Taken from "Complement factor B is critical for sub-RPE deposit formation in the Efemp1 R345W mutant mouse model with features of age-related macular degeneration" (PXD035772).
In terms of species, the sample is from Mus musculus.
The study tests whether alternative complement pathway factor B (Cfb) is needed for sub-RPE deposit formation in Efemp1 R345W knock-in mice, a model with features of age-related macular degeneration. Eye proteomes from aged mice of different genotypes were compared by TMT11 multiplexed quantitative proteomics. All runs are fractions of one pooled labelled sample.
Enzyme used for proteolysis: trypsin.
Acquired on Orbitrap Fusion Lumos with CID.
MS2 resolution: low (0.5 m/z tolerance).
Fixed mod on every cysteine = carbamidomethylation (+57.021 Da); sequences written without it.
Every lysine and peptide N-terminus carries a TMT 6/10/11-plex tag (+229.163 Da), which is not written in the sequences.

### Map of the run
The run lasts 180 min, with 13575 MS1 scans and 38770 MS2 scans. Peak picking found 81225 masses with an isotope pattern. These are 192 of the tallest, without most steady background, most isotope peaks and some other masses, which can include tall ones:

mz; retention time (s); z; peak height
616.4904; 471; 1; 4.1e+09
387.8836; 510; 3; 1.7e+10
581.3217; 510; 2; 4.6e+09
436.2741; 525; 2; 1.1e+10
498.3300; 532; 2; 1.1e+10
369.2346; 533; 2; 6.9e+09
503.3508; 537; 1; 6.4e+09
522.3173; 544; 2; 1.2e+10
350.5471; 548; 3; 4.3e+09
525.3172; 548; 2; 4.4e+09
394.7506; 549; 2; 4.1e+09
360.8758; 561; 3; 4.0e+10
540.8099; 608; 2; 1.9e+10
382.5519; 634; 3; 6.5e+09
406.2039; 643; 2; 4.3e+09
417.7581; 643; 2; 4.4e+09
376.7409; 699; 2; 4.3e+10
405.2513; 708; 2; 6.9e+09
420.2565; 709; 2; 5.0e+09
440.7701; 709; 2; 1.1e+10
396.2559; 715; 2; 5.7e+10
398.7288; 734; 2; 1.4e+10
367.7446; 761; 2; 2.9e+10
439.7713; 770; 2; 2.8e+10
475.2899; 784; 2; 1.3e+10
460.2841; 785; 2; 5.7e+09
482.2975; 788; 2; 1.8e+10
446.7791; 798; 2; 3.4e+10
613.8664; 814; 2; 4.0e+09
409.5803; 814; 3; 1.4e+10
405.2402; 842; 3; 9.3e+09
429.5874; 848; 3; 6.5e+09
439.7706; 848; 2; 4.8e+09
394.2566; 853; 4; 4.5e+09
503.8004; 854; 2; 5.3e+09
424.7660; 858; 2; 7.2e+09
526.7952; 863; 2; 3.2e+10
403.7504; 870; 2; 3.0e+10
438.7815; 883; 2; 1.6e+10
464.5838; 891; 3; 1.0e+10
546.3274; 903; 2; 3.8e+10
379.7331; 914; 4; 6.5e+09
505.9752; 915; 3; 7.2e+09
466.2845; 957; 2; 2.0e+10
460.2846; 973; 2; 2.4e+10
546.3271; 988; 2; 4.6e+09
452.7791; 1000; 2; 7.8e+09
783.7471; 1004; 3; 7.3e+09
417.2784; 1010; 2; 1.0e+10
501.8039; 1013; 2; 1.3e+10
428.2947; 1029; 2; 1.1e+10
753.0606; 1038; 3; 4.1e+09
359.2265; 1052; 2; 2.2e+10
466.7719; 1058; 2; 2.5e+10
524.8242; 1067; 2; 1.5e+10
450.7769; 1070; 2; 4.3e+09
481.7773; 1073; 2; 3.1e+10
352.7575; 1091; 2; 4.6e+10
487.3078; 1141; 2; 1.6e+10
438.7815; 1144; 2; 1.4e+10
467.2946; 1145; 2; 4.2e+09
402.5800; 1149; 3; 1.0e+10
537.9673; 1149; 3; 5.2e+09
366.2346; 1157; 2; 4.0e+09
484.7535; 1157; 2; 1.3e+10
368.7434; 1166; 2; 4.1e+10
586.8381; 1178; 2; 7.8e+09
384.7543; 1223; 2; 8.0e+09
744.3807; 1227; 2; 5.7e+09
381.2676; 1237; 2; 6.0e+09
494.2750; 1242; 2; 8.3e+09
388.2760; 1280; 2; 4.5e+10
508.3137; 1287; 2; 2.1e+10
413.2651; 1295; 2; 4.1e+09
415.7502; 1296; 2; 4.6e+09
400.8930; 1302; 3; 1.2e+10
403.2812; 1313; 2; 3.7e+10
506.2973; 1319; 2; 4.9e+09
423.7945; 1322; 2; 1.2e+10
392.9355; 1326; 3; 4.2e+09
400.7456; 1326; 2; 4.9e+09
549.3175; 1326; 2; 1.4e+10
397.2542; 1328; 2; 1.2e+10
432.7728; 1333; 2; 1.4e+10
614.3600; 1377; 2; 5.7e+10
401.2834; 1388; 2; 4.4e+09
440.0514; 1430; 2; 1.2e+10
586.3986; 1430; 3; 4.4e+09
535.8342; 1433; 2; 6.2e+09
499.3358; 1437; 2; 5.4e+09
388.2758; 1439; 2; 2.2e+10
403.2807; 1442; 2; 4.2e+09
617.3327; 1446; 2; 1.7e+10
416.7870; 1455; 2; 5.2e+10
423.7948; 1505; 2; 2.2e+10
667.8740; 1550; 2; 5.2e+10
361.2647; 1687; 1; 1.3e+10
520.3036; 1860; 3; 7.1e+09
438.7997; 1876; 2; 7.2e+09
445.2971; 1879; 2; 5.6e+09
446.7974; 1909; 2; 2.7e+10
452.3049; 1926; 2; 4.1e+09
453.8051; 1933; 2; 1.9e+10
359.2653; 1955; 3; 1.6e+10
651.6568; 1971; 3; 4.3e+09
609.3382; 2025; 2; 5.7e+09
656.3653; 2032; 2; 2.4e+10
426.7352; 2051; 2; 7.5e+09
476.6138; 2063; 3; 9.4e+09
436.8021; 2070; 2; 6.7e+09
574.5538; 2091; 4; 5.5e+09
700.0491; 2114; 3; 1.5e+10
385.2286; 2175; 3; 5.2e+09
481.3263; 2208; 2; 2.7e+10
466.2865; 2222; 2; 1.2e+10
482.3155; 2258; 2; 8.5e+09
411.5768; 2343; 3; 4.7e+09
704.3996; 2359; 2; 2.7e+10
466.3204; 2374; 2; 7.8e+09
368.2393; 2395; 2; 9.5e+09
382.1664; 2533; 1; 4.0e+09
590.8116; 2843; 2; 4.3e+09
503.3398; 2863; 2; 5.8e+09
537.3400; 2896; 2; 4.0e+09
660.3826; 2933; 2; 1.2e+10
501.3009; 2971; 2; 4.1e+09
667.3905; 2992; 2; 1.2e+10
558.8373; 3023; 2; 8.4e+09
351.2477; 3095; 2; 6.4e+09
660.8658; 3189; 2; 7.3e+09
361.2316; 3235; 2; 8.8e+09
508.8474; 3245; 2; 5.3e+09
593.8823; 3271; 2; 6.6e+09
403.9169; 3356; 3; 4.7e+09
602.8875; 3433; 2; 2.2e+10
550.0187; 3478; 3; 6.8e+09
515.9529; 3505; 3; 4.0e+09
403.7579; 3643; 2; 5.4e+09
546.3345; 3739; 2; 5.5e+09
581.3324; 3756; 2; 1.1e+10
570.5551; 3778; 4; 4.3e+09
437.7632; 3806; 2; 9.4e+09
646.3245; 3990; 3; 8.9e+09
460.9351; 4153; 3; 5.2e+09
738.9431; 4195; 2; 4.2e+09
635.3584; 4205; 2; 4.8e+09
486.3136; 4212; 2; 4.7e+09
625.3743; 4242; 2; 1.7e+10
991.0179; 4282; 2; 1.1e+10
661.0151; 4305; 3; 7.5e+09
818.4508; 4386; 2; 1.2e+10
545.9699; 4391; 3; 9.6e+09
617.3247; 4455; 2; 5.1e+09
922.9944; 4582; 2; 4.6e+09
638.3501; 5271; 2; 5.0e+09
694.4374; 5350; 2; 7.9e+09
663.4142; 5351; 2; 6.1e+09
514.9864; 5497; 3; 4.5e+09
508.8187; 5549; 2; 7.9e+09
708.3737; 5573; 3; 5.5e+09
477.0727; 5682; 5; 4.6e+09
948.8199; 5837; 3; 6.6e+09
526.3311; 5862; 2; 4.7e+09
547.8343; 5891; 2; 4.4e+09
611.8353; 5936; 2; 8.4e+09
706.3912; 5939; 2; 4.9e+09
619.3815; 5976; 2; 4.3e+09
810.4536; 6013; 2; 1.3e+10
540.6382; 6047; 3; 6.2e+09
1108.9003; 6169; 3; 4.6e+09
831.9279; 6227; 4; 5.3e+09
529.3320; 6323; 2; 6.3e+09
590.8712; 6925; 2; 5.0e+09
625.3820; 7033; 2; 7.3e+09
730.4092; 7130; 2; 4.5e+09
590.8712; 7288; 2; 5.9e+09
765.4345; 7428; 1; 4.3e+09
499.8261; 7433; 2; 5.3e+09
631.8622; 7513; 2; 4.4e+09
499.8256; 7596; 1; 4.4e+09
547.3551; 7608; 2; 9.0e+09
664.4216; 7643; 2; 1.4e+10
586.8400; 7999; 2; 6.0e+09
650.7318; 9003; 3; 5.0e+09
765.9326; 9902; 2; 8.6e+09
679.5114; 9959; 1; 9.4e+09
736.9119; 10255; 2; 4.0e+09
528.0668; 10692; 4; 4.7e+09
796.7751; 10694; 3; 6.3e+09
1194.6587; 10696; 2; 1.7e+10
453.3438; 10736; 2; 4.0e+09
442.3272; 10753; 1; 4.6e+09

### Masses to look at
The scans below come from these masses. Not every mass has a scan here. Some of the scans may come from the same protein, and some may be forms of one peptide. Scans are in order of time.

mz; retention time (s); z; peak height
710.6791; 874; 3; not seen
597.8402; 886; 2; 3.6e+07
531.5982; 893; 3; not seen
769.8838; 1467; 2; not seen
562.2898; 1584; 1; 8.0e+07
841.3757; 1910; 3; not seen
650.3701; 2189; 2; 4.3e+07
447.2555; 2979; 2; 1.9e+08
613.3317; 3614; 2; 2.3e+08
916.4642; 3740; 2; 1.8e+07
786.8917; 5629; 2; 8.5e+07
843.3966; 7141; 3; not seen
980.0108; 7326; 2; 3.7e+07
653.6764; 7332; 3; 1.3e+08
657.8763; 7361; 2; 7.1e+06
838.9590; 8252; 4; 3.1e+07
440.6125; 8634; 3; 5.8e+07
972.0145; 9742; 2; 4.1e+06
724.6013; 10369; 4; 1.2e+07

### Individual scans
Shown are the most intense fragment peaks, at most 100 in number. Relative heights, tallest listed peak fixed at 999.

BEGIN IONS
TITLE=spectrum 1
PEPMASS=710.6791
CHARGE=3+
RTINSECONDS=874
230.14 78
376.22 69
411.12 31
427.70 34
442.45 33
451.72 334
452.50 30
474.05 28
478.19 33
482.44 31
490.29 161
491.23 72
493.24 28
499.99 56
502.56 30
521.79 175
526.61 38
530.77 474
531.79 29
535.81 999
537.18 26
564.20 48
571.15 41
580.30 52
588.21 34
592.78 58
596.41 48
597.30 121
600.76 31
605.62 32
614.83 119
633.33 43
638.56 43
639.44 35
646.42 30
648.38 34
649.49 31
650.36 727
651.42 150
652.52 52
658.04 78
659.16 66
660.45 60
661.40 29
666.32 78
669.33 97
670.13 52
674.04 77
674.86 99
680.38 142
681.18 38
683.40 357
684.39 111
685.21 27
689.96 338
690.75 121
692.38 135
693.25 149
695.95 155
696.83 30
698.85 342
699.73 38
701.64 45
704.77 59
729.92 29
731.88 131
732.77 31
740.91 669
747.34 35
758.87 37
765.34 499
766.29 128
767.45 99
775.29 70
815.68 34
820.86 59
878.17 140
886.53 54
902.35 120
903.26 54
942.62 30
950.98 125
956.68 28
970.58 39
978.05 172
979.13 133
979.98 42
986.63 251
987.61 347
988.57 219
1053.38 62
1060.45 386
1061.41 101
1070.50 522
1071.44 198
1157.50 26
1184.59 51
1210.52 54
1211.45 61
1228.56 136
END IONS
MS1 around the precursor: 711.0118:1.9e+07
Hits:
1. PRNPCTDGTHDCNK (99%)
Protein: Thrombospondin-1 (Thbs1, P35441)
Annotated peaks:
  535.81 b7++
  650.36 y3+
  740.91 b11++
  1070.50 b7+
  765.34 y4+
  530.77 y7++
  1060.45 y7+
  683.40 b10++
  451.72 y5++
  1071.44 b7+ iso1
  521.79 y7-H2O++
  490.29 y2+
  651.42 y3+ iso1
  878.17 b13++
  1228.56 b9+
  731.88 b11-H2O++
  766.29 y4+ iso1
  597.30 b3+
  902.35 y5+ or y13++
  614.83 b9++
  1061.41 y7+ iso1
  491.23 y2+ iso1
  376.22 y1+
  820.86 b12++
  1210.52 b9-H2O+
  564.20 b8++
  633.33 y3-NH3+
  747.34 y4-H2O+
  588.21 y8++

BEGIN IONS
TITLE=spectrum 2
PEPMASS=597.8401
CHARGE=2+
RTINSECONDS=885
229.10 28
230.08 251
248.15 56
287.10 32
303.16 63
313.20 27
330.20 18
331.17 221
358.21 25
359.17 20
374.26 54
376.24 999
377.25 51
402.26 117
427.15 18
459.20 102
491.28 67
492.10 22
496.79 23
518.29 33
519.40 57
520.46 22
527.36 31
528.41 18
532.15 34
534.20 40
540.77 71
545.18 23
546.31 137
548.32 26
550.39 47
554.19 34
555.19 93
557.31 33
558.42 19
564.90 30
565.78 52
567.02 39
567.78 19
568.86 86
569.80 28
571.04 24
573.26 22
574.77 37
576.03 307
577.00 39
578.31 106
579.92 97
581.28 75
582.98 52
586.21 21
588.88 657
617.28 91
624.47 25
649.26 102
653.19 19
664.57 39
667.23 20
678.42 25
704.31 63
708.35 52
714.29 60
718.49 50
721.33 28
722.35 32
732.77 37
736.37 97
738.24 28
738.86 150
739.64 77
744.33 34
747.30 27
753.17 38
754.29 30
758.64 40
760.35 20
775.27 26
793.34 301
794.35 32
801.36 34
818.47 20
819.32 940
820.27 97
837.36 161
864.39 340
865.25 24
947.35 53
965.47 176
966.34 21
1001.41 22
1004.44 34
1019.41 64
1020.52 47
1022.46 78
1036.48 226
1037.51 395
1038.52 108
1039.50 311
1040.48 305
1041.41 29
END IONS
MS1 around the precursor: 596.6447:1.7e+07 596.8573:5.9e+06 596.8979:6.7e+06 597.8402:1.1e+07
Hits:
1. TAGSASDK (99%)
Protein: MAM domain-containing glycosylphosphatidylinositol anchor protein 1 (Mdga1, Q0PMG2)
Annotated peaks:
  376.24 y1+
  819.32 b7+
  588.88 precursor-H2O++
  864.39 y7+
  793.34 y6+
  331.17 b1+
  546.31 b4+
  402.26 b2+
  578.31 y3+
  459.20 b3+
  649.26 y4+
  820.27 b7+ iso1
  736.37 y5+
  617.28 b5+
  491.28 y2+
  303.16 a1+
  704.31 b6+
  374.26 a2+
  377.25 y1+ iso1
  801.36 b7-H2O+
  518.29 a4+
  794.35 y6+ iso1
  358.21 y1-H2O+
  865.25 y7+ iso1
  492.10 y2+ iso1

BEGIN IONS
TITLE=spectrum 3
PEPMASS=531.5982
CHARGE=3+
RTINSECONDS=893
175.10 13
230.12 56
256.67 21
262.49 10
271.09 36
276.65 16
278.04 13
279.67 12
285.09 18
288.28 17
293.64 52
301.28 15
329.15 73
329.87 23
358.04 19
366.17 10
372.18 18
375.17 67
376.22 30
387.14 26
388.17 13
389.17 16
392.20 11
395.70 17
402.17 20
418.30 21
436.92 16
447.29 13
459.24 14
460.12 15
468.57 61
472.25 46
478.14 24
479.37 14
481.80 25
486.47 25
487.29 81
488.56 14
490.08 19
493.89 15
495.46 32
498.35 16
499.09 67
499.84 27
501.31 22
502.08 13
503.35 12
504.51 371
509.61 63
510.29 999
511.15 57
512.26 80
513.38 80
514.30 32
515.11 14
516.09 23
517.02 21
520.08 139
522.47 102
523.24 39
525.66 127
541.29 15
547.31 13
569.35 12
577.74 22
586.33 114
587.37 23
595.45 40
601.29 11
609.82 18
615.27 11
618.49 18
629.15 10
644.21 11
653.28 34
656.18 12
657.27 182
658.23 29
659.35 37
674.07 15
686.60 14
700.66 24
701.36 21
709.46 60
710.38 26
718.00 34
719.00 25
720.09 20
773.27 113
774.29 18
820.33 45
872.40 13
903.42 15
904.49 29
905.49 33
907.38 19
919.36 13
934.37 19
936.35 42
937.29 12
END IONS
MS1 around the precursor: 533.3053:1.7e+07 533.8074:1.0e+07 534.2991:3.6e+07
Hits:
1. QNNAYNM[+15.9949]HSIR (99%)
Protein: Serine/threonine-protein phosphatase 2A 56 kDa regulatory subunit alpha isoform (Ppp2r5a, Q6PD03)
Annotated peaks:
  504.51 y8++
  657.27 b4+
  525.66 precursor-H2O+++
  586.33 b3+
  773.27 y6+
  512.26 y4+
  375.17 y3+
  472.25 b2+
  820.33 b5+
  936.35 y7+
  659.35 y5+
  271.09 y2-NH3+
  653.28 b9++
  658.23 b4+ iso1
  387.14 y6++
  587.37 b3+ iso1
  774.29 y6+ iso1
  937.29 y7+ iso1

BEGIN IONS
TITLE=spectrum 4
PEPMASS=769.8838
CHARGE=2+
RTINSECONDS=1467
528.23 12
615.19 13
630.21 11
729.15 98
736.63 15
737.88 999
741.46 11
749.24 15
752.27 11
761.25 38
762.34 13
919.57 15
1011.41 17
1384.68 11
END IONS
Hits:
1. NANTFM[+15.9949]SPQQR (90%)
Protein: Matrix Gla protein (Mgp, P19788)
Annotated peaks:
  1011.41 b7+
  528.23 y4+

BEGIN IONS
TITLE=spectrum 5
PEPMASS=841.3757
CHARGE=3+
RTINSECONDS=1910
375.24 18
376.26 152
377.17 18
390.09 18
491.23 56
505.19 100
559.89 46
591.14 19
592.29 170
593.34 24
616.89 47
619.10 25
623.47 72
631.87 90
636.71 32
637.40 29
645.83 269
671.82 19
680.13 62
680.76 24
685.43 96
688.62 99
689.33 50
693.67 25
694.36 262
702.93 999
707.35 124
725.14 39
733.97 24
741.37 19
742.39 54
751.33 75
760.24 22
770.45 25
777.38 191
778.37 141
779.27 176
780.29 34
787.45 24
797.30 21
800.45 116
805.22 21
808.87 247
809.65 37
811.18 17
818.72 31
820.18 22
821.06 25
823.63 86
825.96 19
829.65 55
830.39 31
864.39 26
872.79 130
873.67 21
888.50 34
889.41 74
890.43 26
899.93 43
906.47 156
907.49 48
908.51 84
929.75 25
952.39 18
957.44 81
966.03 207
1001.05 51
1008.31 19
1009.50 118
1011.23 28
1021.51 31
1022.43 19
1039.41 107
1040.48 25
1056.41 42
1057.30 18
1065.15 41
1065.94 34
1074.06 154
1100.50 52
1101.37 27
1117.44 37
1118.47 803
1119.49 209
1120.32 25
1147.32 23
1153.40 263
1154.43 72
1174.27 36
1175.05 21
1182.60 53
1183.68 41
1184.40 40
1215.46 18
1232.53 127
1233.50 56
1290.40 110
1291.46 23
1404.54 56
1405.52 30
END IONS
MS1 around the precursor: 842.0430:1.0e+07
Hits:
1. CDNCPYNHNPDQADTDK (99%)
Protein: Thrombospondin-1 (Thbs1, P35441)
Annotated peaks:
  702.93 b9++
  1118.47 y8+
  645.83 b8++
  1153.40 b7+
  808.87 b11++
  1119.49 y8+ iso1
  966.03 b14++
  779.27 b4+
  592.29 y3+
  906.47 y6+
  1074.06 b16++
  376.26 y1+
  778.37 y5+
  872.79 b12++ or y13++
  1232.53 y9+
  707.35 y4+
  1009.50 y15++
  1290.40 b8+
  1039.41 b6+
  505.19 b2+
  685.43 y10++
  908.51 b13++
  889.41 y6-NH3+
  1154.43 b7+ iso1
  491.23 y2+
  1404.54 b9+
  1233.50 y9+ iso1
  1100.50 y8-H2O+
  689.33 y4-H2O+
  907.49 y6+ iso1
  616.89 y9++
  559.89 y8++
  780.29 b4+ iso1
  888.50 y6-H2O+
  1021.51 y7+
  1405.52 b9+ iso1
  1101.37 y8-H2O+ iso1
  890.43 y6-NH3+ iso1
  1040.48 b6+ iso1
  593.34 y3+ iso1
  1291.46 b8+ iso1
  1022.43 y7+ iso1
  377.17 y1+ iso1

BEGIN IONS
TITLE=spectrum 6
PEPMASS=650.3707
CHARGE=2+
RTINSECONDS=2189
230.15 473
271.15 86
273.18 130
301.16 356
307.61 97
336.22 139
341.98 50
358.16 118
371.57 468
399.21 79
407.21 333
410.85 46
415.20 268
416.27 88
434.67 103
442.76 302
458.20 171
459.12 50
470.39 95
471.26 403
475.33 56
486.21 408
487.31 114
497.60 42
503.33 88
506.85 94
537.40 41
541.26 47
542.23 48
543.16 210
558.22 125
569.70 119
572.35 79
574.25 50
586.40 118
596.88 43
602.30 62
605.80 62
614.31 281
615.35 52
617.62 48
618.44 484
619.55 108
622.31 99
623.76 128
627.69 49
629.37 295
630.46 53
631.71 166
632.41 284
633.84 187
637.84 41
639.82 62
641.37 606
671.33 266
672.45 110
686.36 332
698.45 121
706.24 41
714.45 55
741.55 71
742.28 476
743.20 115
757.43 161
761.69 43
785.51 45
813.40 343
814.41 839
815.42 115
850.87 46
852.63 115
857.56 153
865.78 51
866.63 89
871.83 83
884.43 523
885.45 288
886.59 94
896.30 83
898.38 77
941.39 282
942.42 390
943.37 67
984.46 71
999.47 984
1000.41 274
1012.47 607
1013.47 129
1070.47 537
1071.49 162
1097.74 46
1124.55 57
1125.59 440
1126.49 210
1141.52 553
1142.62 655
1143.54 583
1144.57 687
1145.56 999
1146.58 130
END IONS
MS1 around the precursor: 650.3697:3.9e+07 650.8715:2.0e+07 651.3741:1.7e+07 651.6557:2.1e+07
Hits:
1. AGGAGAGAAAGALR (99%)
Protein: Ryanodine receptor 1 (Ryr1, E9PZQ0)
Annotated peaks:
  999.47 y13+
  814.41 y10+
  1012.47 b12+
  641.37 precursor-H2O++
  884.43 b10+
  742.28 b8+
  1125.59 b13+
  486.21 b4+
  942.42 y12+
  301.16 b1+
  813.40 b9+
  686.36 y8+
  629.37 y7+
  885.45 y11+
  941.39 b11+
  614.31 b6+
  1000.41 y13+ iso1
  415.20 b3+
  671.33 b7+
  1126.49 b13+ iso1
  543.16 b5+
  458.20 a4+
  757.43 y9+
  273.18 a1+
  1013.47 b12+ iso1
  558.22 y6+
  358.16 b2+
  586.40 a6+
  815.42 y10+ iso1
  743.20 b8+ iso1
  672.45 b7+ iso1
  886.59 y11+ iso1
  271.15 y2-NH3+
  399.21 y4-NH3+
  984.46 a12+
  943.37 y12+ iso1
  714.45 a8+
  630.46 y7+ iso1
  615.35 b6+ iso1
  541.26 y6-NH3+

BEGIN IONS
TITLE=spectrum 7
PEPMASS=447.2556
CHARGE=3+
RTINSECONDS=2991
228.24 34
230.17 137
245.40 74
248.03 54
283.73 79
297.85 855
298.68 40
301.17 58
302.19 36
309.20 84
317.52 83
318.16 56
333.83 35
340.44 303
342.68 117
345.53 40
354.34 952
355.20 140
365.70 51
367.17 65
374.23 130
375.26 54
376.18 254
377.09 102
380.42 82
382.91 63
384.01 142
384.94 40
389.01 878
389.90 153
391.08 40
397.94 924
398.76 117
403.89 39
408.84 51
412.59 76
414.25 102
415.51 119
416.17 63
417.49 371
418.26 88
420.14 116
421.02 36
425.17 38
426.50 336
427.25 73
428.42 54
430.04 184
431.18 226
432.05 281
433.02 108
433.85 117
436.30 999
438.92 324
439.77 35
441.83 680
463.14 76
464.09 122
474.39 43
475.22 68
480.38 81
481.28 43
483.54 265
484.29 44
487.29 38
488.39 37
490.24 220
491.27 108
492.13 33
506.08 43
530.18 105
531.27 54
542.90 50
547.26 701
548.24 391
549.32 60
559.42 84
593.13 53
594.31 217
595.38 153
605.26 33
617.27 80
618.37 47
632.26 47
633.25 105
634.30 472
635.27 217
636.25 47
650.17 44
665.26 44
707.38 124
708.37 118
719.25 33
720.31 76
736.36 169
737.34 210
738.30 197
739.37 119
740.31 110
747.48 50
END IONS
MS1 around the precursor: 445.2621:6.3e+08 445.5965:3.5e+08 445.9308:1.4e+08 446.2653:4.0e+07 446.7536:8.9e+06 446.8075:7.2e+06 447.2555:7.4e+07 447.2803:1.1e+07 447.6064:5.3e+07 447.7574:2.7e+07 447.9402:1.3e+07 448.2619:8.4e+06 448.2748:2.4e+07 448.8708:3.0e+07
Hits: unassigned

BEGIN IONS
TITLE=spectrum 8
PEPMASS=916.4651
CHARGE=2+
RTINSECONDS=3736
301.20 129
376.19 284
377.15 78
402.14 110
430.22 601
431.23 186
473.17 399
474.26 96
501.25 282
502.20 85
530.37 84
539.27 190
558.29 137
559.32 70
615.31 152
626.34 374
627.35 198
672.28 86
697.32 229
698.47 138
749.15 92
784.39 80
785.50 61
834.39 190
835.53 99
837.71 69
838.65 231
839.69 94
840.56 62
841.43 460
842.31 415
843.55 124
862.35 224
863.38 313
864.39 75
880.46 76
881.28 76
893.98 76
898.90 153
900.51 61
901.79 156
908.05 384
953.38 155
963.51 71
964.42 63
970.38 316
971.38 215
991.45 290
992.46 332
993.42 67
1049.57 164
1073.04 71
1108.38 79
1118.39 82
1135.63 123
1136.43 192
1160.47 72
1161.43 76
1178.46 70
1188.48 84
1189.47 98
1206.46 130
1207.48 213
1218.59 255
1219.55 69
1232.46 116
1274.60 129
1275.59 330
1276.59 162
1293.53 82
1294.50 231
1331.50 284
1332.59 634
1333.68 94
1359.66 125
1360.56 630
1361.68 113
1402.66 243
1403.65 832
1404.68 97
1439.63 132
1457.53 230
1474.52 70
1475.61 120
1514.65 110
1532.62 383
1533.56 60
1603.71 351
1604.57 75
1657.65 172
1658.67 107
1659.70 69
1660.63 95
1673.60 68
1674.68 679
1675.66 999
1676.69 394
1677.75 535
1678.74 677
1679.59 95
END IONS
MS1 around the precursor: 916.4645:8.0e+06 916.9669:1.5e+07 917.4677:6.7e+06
Hits:
1. AEAGGGW[+3.9949]EGSASYK (90%)
Protein: WW domain-binding protein 2 (Wbp2, P97765)
Annotated peaks:
  430.22 b2+
  841.43 y6+
  473.17 a3+
  626.34 y3+
  1275.59 b12-H2O+
  970.38 y7+
  991.45 b8+
  376.19 y1+
  1331.50 y11+
  501.25 b3+
  1402.66 y12+
  697.32 y4+
  862.35 b7+
  971.38 y7+ iso1
  627.35 y3+ iso1
  539.27 y2+
  834.39 a7+
  431.23 b2+ iso1
  1276.59 b12-H2O+ iso1
  615.31 b5+
  558.29 b4+
  1206.46 b11+
  1274.60 y10+
  301.20 b1+
  1135.63 b10+
  1514.65 y13-NH3+
  402.14 a2+
  672.28 b6+
  502.20 b3+ iso1
  530.37 a4+
  1188.48 b11-H2O+
  1293.53 b12+
  784.39 y5+
  377.15 y1+ iso1
  1160.47 y8+
  963.51 a8+
  1178.46 a11+

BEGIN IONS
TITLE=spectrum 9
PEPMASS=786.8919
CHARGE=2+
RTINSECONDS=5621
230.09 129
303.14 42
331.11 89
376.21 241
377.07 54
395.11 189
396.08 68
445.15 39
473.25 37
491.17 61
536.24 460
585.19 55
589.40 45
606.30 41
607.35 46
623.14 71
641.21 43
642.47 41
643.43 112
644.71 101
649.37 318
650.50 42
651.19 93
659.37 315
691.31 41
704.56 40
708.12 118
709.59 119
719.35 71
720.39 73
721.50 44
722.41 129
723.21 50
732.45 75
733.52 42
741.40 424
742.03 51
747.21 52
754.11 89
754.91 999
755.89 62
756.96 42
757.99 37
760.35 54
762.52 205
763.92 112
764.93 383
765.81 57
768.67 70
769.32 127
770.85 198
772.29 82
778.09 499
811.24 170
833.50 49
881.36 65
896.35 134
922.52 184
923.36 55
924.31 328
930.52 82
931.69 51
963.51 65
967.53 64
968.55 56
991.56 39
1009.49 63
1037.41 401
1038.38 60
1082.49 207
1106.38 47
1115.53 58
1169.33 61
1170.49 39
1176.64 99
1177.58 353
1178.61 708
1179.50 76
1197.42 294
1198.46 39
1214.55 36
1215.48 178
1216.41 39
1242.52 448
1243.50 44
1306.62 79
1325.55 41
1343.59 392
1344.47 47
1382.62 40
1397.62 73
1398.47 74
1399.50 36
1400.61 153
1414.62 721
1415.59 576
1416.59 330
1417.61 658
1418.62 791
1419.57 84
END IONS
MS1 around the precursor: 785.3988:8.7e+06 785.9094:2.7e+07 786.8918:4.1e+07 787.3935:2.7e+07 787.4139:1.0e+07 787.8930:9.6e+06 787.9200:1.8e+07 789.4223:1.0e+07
Hits:
1. TCCCLLCK (99%)
Protein: Collagen alpha-6(VI) chain (Col6a6, Q8C6K9)
Annotated peaks:
  778.09 precursor-H2O++
  536.24 y2+
  1242.52 y7+
  1037.41 b6+
  924.31 b5+
  649.37 y3+
  1197.42 b7+
  376.21 y1+
  1082.49 y6+
  762.52 y4+
  922.52 y5+
  811.24 b4+
  896.35 a5+
  651.19 b3+
  331.11 b1+
  623.14 a3+
  491.17 b2+
  1038.38 b6+ iso1
  923.36 y5+ iso1
  377.07 y1+ iso1
  1243.50 y7+ iso1
  650.50 y3+ iso1
  303.14 a1+
  1198.46 b7+ iso1
  473.25 b2-H2O+

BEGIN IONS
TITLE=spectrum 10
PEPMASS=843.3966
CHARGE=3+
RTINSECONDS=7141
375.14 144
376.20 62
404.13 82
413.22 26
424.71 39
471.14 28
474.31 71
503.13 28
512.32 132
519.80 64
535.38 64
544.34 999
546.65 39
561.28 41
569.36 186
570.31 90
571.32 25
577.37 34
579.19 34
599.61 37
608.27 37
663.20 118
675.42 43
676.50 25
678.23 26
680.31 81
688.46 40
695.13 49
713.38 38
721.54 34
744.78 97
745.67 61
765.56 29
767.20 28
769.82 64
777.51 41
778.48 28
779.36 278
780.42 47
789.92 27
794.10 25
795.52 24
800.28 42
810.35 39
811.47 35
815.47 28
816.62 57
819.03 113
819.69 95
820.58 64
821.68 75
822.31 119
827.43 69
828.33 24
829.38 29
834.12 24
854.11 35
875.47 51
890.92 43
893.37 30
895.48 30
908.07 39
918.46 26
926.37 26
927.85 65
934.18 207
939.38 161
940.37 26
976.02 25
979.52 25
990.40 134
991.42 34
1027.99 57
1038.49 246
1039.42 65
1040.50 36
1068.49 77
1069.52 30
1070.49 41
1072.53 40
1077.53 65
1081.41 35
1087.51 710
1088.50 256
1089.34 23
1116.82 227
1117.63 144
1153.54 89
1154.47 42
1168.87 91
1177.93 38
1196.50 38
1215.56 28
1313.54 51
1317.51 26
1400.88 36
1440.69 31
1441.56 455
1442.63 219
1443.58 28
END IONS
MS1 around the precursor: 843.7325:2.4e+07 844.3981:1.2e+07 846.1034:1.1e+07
Hits:
1. EGYTVCVDCQPPAM[+15.9949]NSVSLR (99%)
Protein: Somatomedin-B and thrombospondin type-1 domain-containing protein (Sbspon, Q3UPR9)
Annotated peaks:
  544.34 y10++
  1087.51 y10+
  1441.56 b10+
  779.36 b5+
  1088.50 y10+ iso1
  1038.49 b7+
  1442.63 b10+ iso1
  939.38 b6+
  375.14 y3+
  990.40 y9+
  822.31 y7+
  1153.54 b8+
  680.31 b4+
  474.31 y4+
  1039.42 b7+ iso1
  769.82 b11++
  1313.54 b9+
  780.42 b5+ iso1
  675.42 y6+
  1154.47 b8+ iso1
  608.27 y11++
  579.19 b3+
  991.42 y9+ iso1
  893.37 y8+
  1215.56 y11+
  940.37 b6+ iso1
  676.50 y6+ iso1

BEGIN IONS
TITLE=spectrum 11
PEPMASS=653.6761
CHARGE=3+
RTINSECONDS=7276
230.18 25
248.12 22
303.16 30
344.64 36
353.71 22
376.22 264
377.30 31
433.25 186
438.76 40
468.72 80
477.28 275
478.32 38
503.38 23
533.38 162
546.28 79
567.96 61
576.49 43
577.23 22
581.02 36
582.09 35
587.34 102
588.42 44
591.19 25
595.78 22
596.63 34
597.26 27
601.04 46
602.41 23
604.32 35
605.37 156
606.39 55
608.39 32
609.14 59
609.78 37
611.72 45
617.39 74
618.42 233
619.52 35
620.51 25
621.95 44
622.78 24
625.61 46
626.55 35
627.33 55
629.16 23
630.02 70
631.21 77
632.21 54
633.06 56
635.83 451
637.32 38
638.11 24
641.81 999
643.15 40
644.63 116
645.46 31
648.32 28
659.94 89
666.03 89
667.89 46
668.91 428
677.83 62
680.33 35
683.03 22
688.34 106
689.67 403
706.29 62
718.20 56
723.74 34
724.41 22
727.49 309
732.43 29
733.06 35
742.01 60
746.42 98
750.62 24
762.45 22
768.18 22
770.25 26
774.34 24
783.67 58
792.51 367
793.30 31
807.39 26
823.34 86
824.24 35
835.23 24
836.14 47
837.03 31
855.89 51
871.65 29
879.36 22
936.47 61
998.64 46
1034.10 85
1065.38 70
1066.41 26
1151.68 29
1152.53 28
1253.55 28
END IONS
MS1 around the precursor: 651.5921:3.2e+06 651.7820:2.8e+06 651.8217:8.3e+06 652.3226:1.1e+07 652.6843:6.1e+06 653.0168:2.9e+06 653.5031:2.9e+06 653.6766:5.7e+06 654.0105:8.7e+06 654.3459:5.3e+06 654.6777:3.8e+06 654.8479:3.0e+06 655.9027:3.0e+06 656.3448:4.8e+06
Hits:
1. M[+15.9949]W[+31.9898]EVLESTTQTK (90%)
Protein: Spectrin beta chain, non-erythrocytic 1 (Sptbn1, Q62261)
Annotated peaks:
  668.91 b9-H2O++
  792.51 b11++
  477.28 y2+
  376.22 y1+
  618.42 y9++ or b8-H2O++
  533.38 b6++
  605.37 y3+
  688.34 y4-H2O+
  587.34 y3-H2O+
  823.34 b4+
  468.72 b5++
  1065.38 b6+
  936.47 b5+
  606.39 y3+ iso1
  588.42 y3-H2O+ iso1
  478.32 y2+ iso1
  824.24 b4+ iso1
  1253.55 b8+
  1066.41 b6+ iso1
  807.39 y5+

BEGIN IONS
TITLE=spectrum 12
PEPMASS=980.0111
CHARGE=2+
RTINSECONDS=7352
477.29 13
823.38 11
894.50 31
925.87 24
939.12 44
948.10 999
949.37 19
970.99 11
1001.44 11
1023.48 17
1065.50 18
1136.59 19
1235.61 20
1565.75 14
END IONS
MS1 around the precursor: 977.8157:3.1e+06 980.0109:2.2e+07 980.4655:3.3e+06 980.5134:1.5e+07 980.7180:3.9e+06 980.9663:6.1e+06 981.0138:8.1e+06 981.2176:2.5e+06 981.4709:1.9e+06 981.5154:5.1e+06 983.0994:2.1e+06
Hits:
1. M[+15.9949]W[+31.9898]EVLESTTQTK (40%)
Protein: Spectrin beta chain, non-erythrocytic 1 (Sptbn1, Q62261), if the peptide is right
Annotated peaks:
  894.50 y6+
  1136.59 y8+
  1065.50 b6+
  1023.48 y7+
  477.29 y2+
  823.38 b4+

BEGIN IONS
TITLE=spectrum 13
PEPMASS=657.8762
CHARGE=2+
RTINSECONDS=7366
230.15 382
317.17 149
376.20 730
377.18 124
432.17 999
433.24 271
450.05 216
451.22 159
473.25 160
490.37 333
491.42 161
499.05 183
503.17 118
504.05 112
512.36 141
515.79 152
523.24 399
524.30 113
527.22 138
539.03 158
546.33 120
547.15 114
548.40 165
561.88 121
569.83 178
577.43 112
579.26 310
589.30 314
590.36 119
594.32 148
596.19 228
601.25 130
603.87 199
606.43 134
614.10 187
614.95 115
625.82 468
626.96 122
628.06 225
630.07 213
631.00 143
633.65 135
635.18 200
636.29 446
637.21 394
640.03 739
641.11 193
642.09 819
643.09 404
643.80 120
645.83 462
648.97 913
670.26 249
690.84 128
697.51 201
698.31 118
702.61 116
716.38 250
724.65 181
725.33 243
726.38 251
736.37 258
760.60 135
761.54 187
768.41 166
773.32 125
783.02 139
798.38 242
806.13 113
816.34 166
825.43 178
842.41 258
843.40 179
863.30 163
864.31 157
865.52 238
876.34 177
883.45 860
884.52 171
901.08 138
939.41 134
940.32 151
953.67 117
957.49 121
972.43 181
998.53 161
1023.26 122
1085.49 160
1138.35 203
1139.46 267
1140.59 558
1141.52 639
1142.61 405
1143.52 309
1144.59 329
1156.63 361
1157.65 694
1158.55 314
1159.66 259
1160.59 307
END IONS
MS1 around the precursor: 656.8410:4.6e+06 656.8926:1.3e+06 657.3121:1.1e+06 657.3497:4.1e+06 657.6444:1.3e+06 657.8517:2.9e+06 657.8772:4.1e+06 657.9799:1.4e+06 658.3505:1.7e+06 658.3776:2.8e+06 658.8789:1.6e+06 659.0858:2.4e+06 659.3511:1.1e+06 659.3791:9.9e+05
Hits:
1. SDFFVNK (99%)
Protein: Probable E3 ubiquitin-protein ligase HERC4 (Herc4, Q6PAV2)
Annotated peaks:
  432.17 b2+
  648.97 precursor-H2O++
  883.45 y5+
  376.20 y1+
  490.37 y2+
  589.30 y3+
  579.26 b3+
  433.24 b2+ iso1
  736.37 y4+
  726.38 b4+
  825.43 b5+
  884.52 y5+ iso1
  998.53 y6+
  473.25 y2-NH3+
  317.17 b1+
  939.41 b6+
  377.18 y1+ iso1
  590.36 y3+ iso1

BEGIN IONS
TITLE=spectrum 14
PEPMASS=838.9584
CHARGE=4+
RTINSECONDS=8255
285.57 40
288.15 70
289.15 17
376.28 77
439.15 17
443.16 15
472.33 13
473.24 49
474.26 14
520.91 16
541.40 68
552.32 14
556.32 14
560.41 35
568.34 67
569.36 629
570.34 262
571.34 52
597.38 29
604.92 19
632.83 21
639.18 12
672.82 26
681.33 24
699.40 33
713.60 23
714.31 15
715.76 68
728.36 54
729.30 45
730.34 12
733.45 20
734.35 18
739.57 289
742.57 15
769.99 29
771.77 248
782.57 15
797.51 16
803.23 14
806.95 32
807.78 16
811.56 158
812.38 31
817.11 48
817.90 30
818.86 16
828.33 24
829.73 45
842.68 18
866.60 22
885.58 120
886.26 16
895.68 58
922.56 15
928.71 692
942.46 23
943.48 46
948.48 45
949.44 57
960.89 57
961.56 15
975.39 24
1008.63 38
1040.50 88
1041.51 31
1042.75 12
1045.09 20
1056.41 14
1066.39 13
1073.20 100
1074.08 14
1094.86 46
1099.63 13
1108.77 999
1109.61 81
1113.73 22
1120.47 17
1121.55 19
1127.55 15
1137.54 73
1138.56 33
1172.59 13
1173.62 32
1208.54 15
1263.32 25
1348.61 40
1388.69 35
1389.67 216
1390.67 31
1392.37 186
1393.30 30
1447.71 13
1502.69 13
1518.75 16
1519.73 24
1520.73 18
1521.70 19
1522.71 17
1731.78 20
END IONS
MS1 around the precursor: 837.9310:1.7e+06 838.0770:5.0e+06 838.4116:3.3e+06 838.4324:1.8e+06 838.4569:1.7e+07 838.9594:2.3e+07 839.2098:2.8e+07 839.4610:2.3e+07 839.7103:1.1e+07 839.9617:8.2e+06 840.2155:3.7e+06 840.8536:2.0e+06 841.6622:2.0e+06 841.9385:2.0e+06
Hits:
1. TAWLQGGLAHKPAPEEAPPDEEPPK (99%)
Protein: Rod outer segment membrane protein 1 (Rom1, P32958)
Annotated peaks:
  1108.77 b17++
  928.71 b22+++
  569.36 y8++
  739.57 b17+++
  570.34 y3+
  771.77 b18+++
  1392.37 b22++
  811.56 b11++
  885.58 b21+++
  1073.20 b16++
  1040.50 y7+
  376.28 y1+
  1137.54 y8+
  895.68 b13++
  571.34 y3+ iso1
  473.24 y2+
  1008.63 b15++
  1138.56 y8+ iso1
  699.40 y4+
  1041.51 y7+ iso1
  681.33 y4-H2O+
  828.33 y5+
  866.60 y14++
  1113.73 y16++
  632.83 b10++
  1045.09 y15++
  1731.78 y14+
  474.26 y2+ iso1

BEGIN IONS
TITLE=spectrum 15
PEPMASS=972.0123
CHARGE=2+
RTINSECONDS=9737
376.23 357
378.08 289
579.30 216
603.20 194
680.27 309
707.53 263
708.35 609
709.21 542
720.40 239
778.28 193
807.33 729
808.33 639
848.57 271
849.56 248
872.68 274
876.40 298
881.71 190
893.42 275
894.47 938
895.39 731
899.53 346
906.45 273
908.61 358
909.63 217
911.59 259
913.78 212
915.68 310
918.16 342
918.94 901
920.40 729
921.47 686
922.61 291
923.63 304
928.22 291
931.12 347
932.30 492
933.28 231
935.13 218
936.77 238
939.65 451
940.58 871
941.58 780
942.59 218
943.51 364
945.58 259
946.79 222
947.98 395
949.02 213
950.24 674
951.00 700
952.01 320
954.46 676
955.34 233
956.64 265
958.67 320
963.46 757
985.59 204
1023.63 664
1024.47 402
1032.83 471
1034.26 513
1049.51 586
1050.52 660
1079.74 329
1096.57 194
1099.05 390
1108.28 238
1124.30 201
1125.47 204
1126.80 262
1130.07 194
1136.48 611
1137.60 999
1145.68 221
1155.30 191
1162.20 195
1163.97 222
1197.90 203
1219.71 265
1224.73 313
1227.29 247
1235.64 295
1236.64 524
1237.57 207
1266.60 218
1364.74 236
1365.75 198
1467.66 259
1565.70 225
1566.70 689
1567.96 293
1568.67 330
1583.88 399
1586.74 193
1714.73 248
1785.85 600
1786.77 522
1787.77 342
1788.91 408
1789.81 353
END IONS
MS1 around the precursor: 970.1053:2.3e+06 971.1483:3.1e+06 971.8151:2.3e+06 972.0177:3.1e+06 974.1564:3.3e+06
Relative to scan 11, the neutral mass is about 16.00 Da lighter. Recurring here: scan 11's y1+. Shifted by that mass: that scan's b5+ to 920.40, b6+ to 1049.51, b8+ to 1237.57.
Hits:
1. MW[+31.9898]EVLESTTQTK (65%)
2. M[+31.9898]WEVLESTTQTK (25%)
Protein: Spectrin beta chain, non-erythrocytic 1 (Sptbn1, Q62261)
Annotated peaks (first sequence):
  894.47 y6+
  920.40 b5+
  807.33 b4+ or y5+
  1023.63 y7+
  1136.48 y8+ or b7+
  708.35 b3+
  1049.51 b6+
  1024.47 y7+ iso1
  376.23 y1+
  680.27 a3+
  876.40 y6-H2O+
  1235.64 y9+
  1364.74 y10+
  1565.70 y11-NH3+
  579.30 b2+
  1237.57 b8+
  1365.75 y10+ iso1

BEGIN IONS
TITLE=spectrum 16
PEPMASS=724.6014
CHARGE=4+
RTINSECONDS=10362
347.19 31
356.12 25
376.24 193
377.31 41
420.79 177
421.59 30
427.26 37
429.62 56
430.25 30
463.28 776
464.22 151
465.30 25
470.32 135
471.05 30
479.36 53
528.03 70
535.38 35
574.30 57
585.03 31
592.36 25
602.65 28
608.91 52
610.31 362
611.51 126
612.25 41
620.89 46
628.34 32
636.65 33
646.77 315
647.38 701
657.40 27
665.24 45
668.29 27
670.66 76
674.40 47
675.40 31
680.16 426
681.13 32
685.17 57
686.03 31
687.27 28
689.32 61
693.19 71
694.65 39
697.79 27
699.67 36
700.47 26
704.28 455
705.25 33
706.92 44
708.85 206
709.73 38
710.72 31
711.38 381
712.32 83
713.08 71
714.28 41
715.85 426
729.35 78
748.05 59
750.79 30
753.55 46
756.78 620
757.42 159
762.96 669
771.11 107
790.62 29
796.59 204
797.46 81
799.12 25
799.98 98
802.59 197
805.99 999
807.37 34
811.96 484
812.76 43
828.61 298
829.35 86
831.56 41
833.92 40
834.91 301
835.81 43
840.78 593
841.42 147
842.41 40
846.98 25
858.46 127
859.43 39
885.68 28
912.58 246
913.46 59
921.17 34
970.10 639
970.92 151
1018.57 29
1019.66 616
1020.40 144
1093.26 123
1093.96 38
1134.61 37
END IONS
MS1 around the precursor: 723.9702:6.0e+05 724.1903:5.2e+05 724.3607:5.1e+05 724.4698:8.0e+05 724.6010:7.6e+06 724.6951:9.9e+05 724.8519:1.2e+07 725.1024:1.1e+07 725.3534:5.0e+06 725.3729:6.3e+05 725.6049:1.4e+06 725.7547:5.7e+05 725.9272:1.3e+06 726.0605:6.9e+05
Hits: no peptide assigned

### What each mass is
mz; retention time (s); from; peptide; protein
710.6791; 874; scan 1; PRNPCTDGTHDCNK; Thbs1
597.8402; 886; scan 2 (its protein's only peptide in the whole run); TAGSASDK; Mdga1 (rests on one peptide)
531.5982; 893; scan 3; QNNAYNM[+15.9949]HSIR; Ppp2r5a
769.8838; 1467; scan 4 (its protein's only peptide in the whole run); NANTFM[+15.9949]SPQQR; Mgp (rests on one peptide)
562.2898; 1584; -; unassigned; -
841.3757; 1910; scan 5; CDNCPYNHNPDQADTDK; Thbs1
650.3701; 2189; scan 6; AGGAGAGAAAGALR; Ryr1
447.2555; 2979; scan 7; unassigned; -
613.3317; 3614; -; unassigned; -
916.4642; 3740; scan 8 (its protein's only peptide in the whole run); AEAGGGW[+3.9949]EGSASYK; Wbp2 (rests on one peptide)
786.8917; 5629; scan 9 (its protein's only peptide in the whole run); TCCCLLCK; Col6a6 (rests on one peptide)
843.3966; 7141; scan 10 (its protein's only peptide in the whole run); EGYTVCVDCQPPAM[+15.9949]NSVSLR; Sbspon (rests on one peptide)
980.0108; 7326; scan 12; M[+15.9949]W[+31.9898]EVLESTTQTK (only a guess); Sptbn1, if the peptide is right
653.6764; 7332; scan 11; M[+15.9949]W[+31.9898]EVLESTTQTK; Sptbn1
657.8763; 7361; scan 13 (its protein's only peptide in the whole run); SDFFVNK; Herc4 (rests on one peptide)
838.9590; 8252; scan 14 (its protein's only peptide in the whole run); TAWLQGGLAHKPAPEEAPPDEEPPK; Rom1 (rests on one peptide)
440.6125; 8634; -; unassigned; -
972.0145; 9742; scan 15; MW[+31.9898]EVLESTTQTK (site uncertain); Sptbn1
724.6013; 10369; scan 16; unassigned; -

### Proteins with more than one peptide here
- Scans 1 and 5: 2 peptides of Thrombospondin-1 (Thbs1, P35441). These scans cover residues 646-659 and 774-790 of its 1170 residues.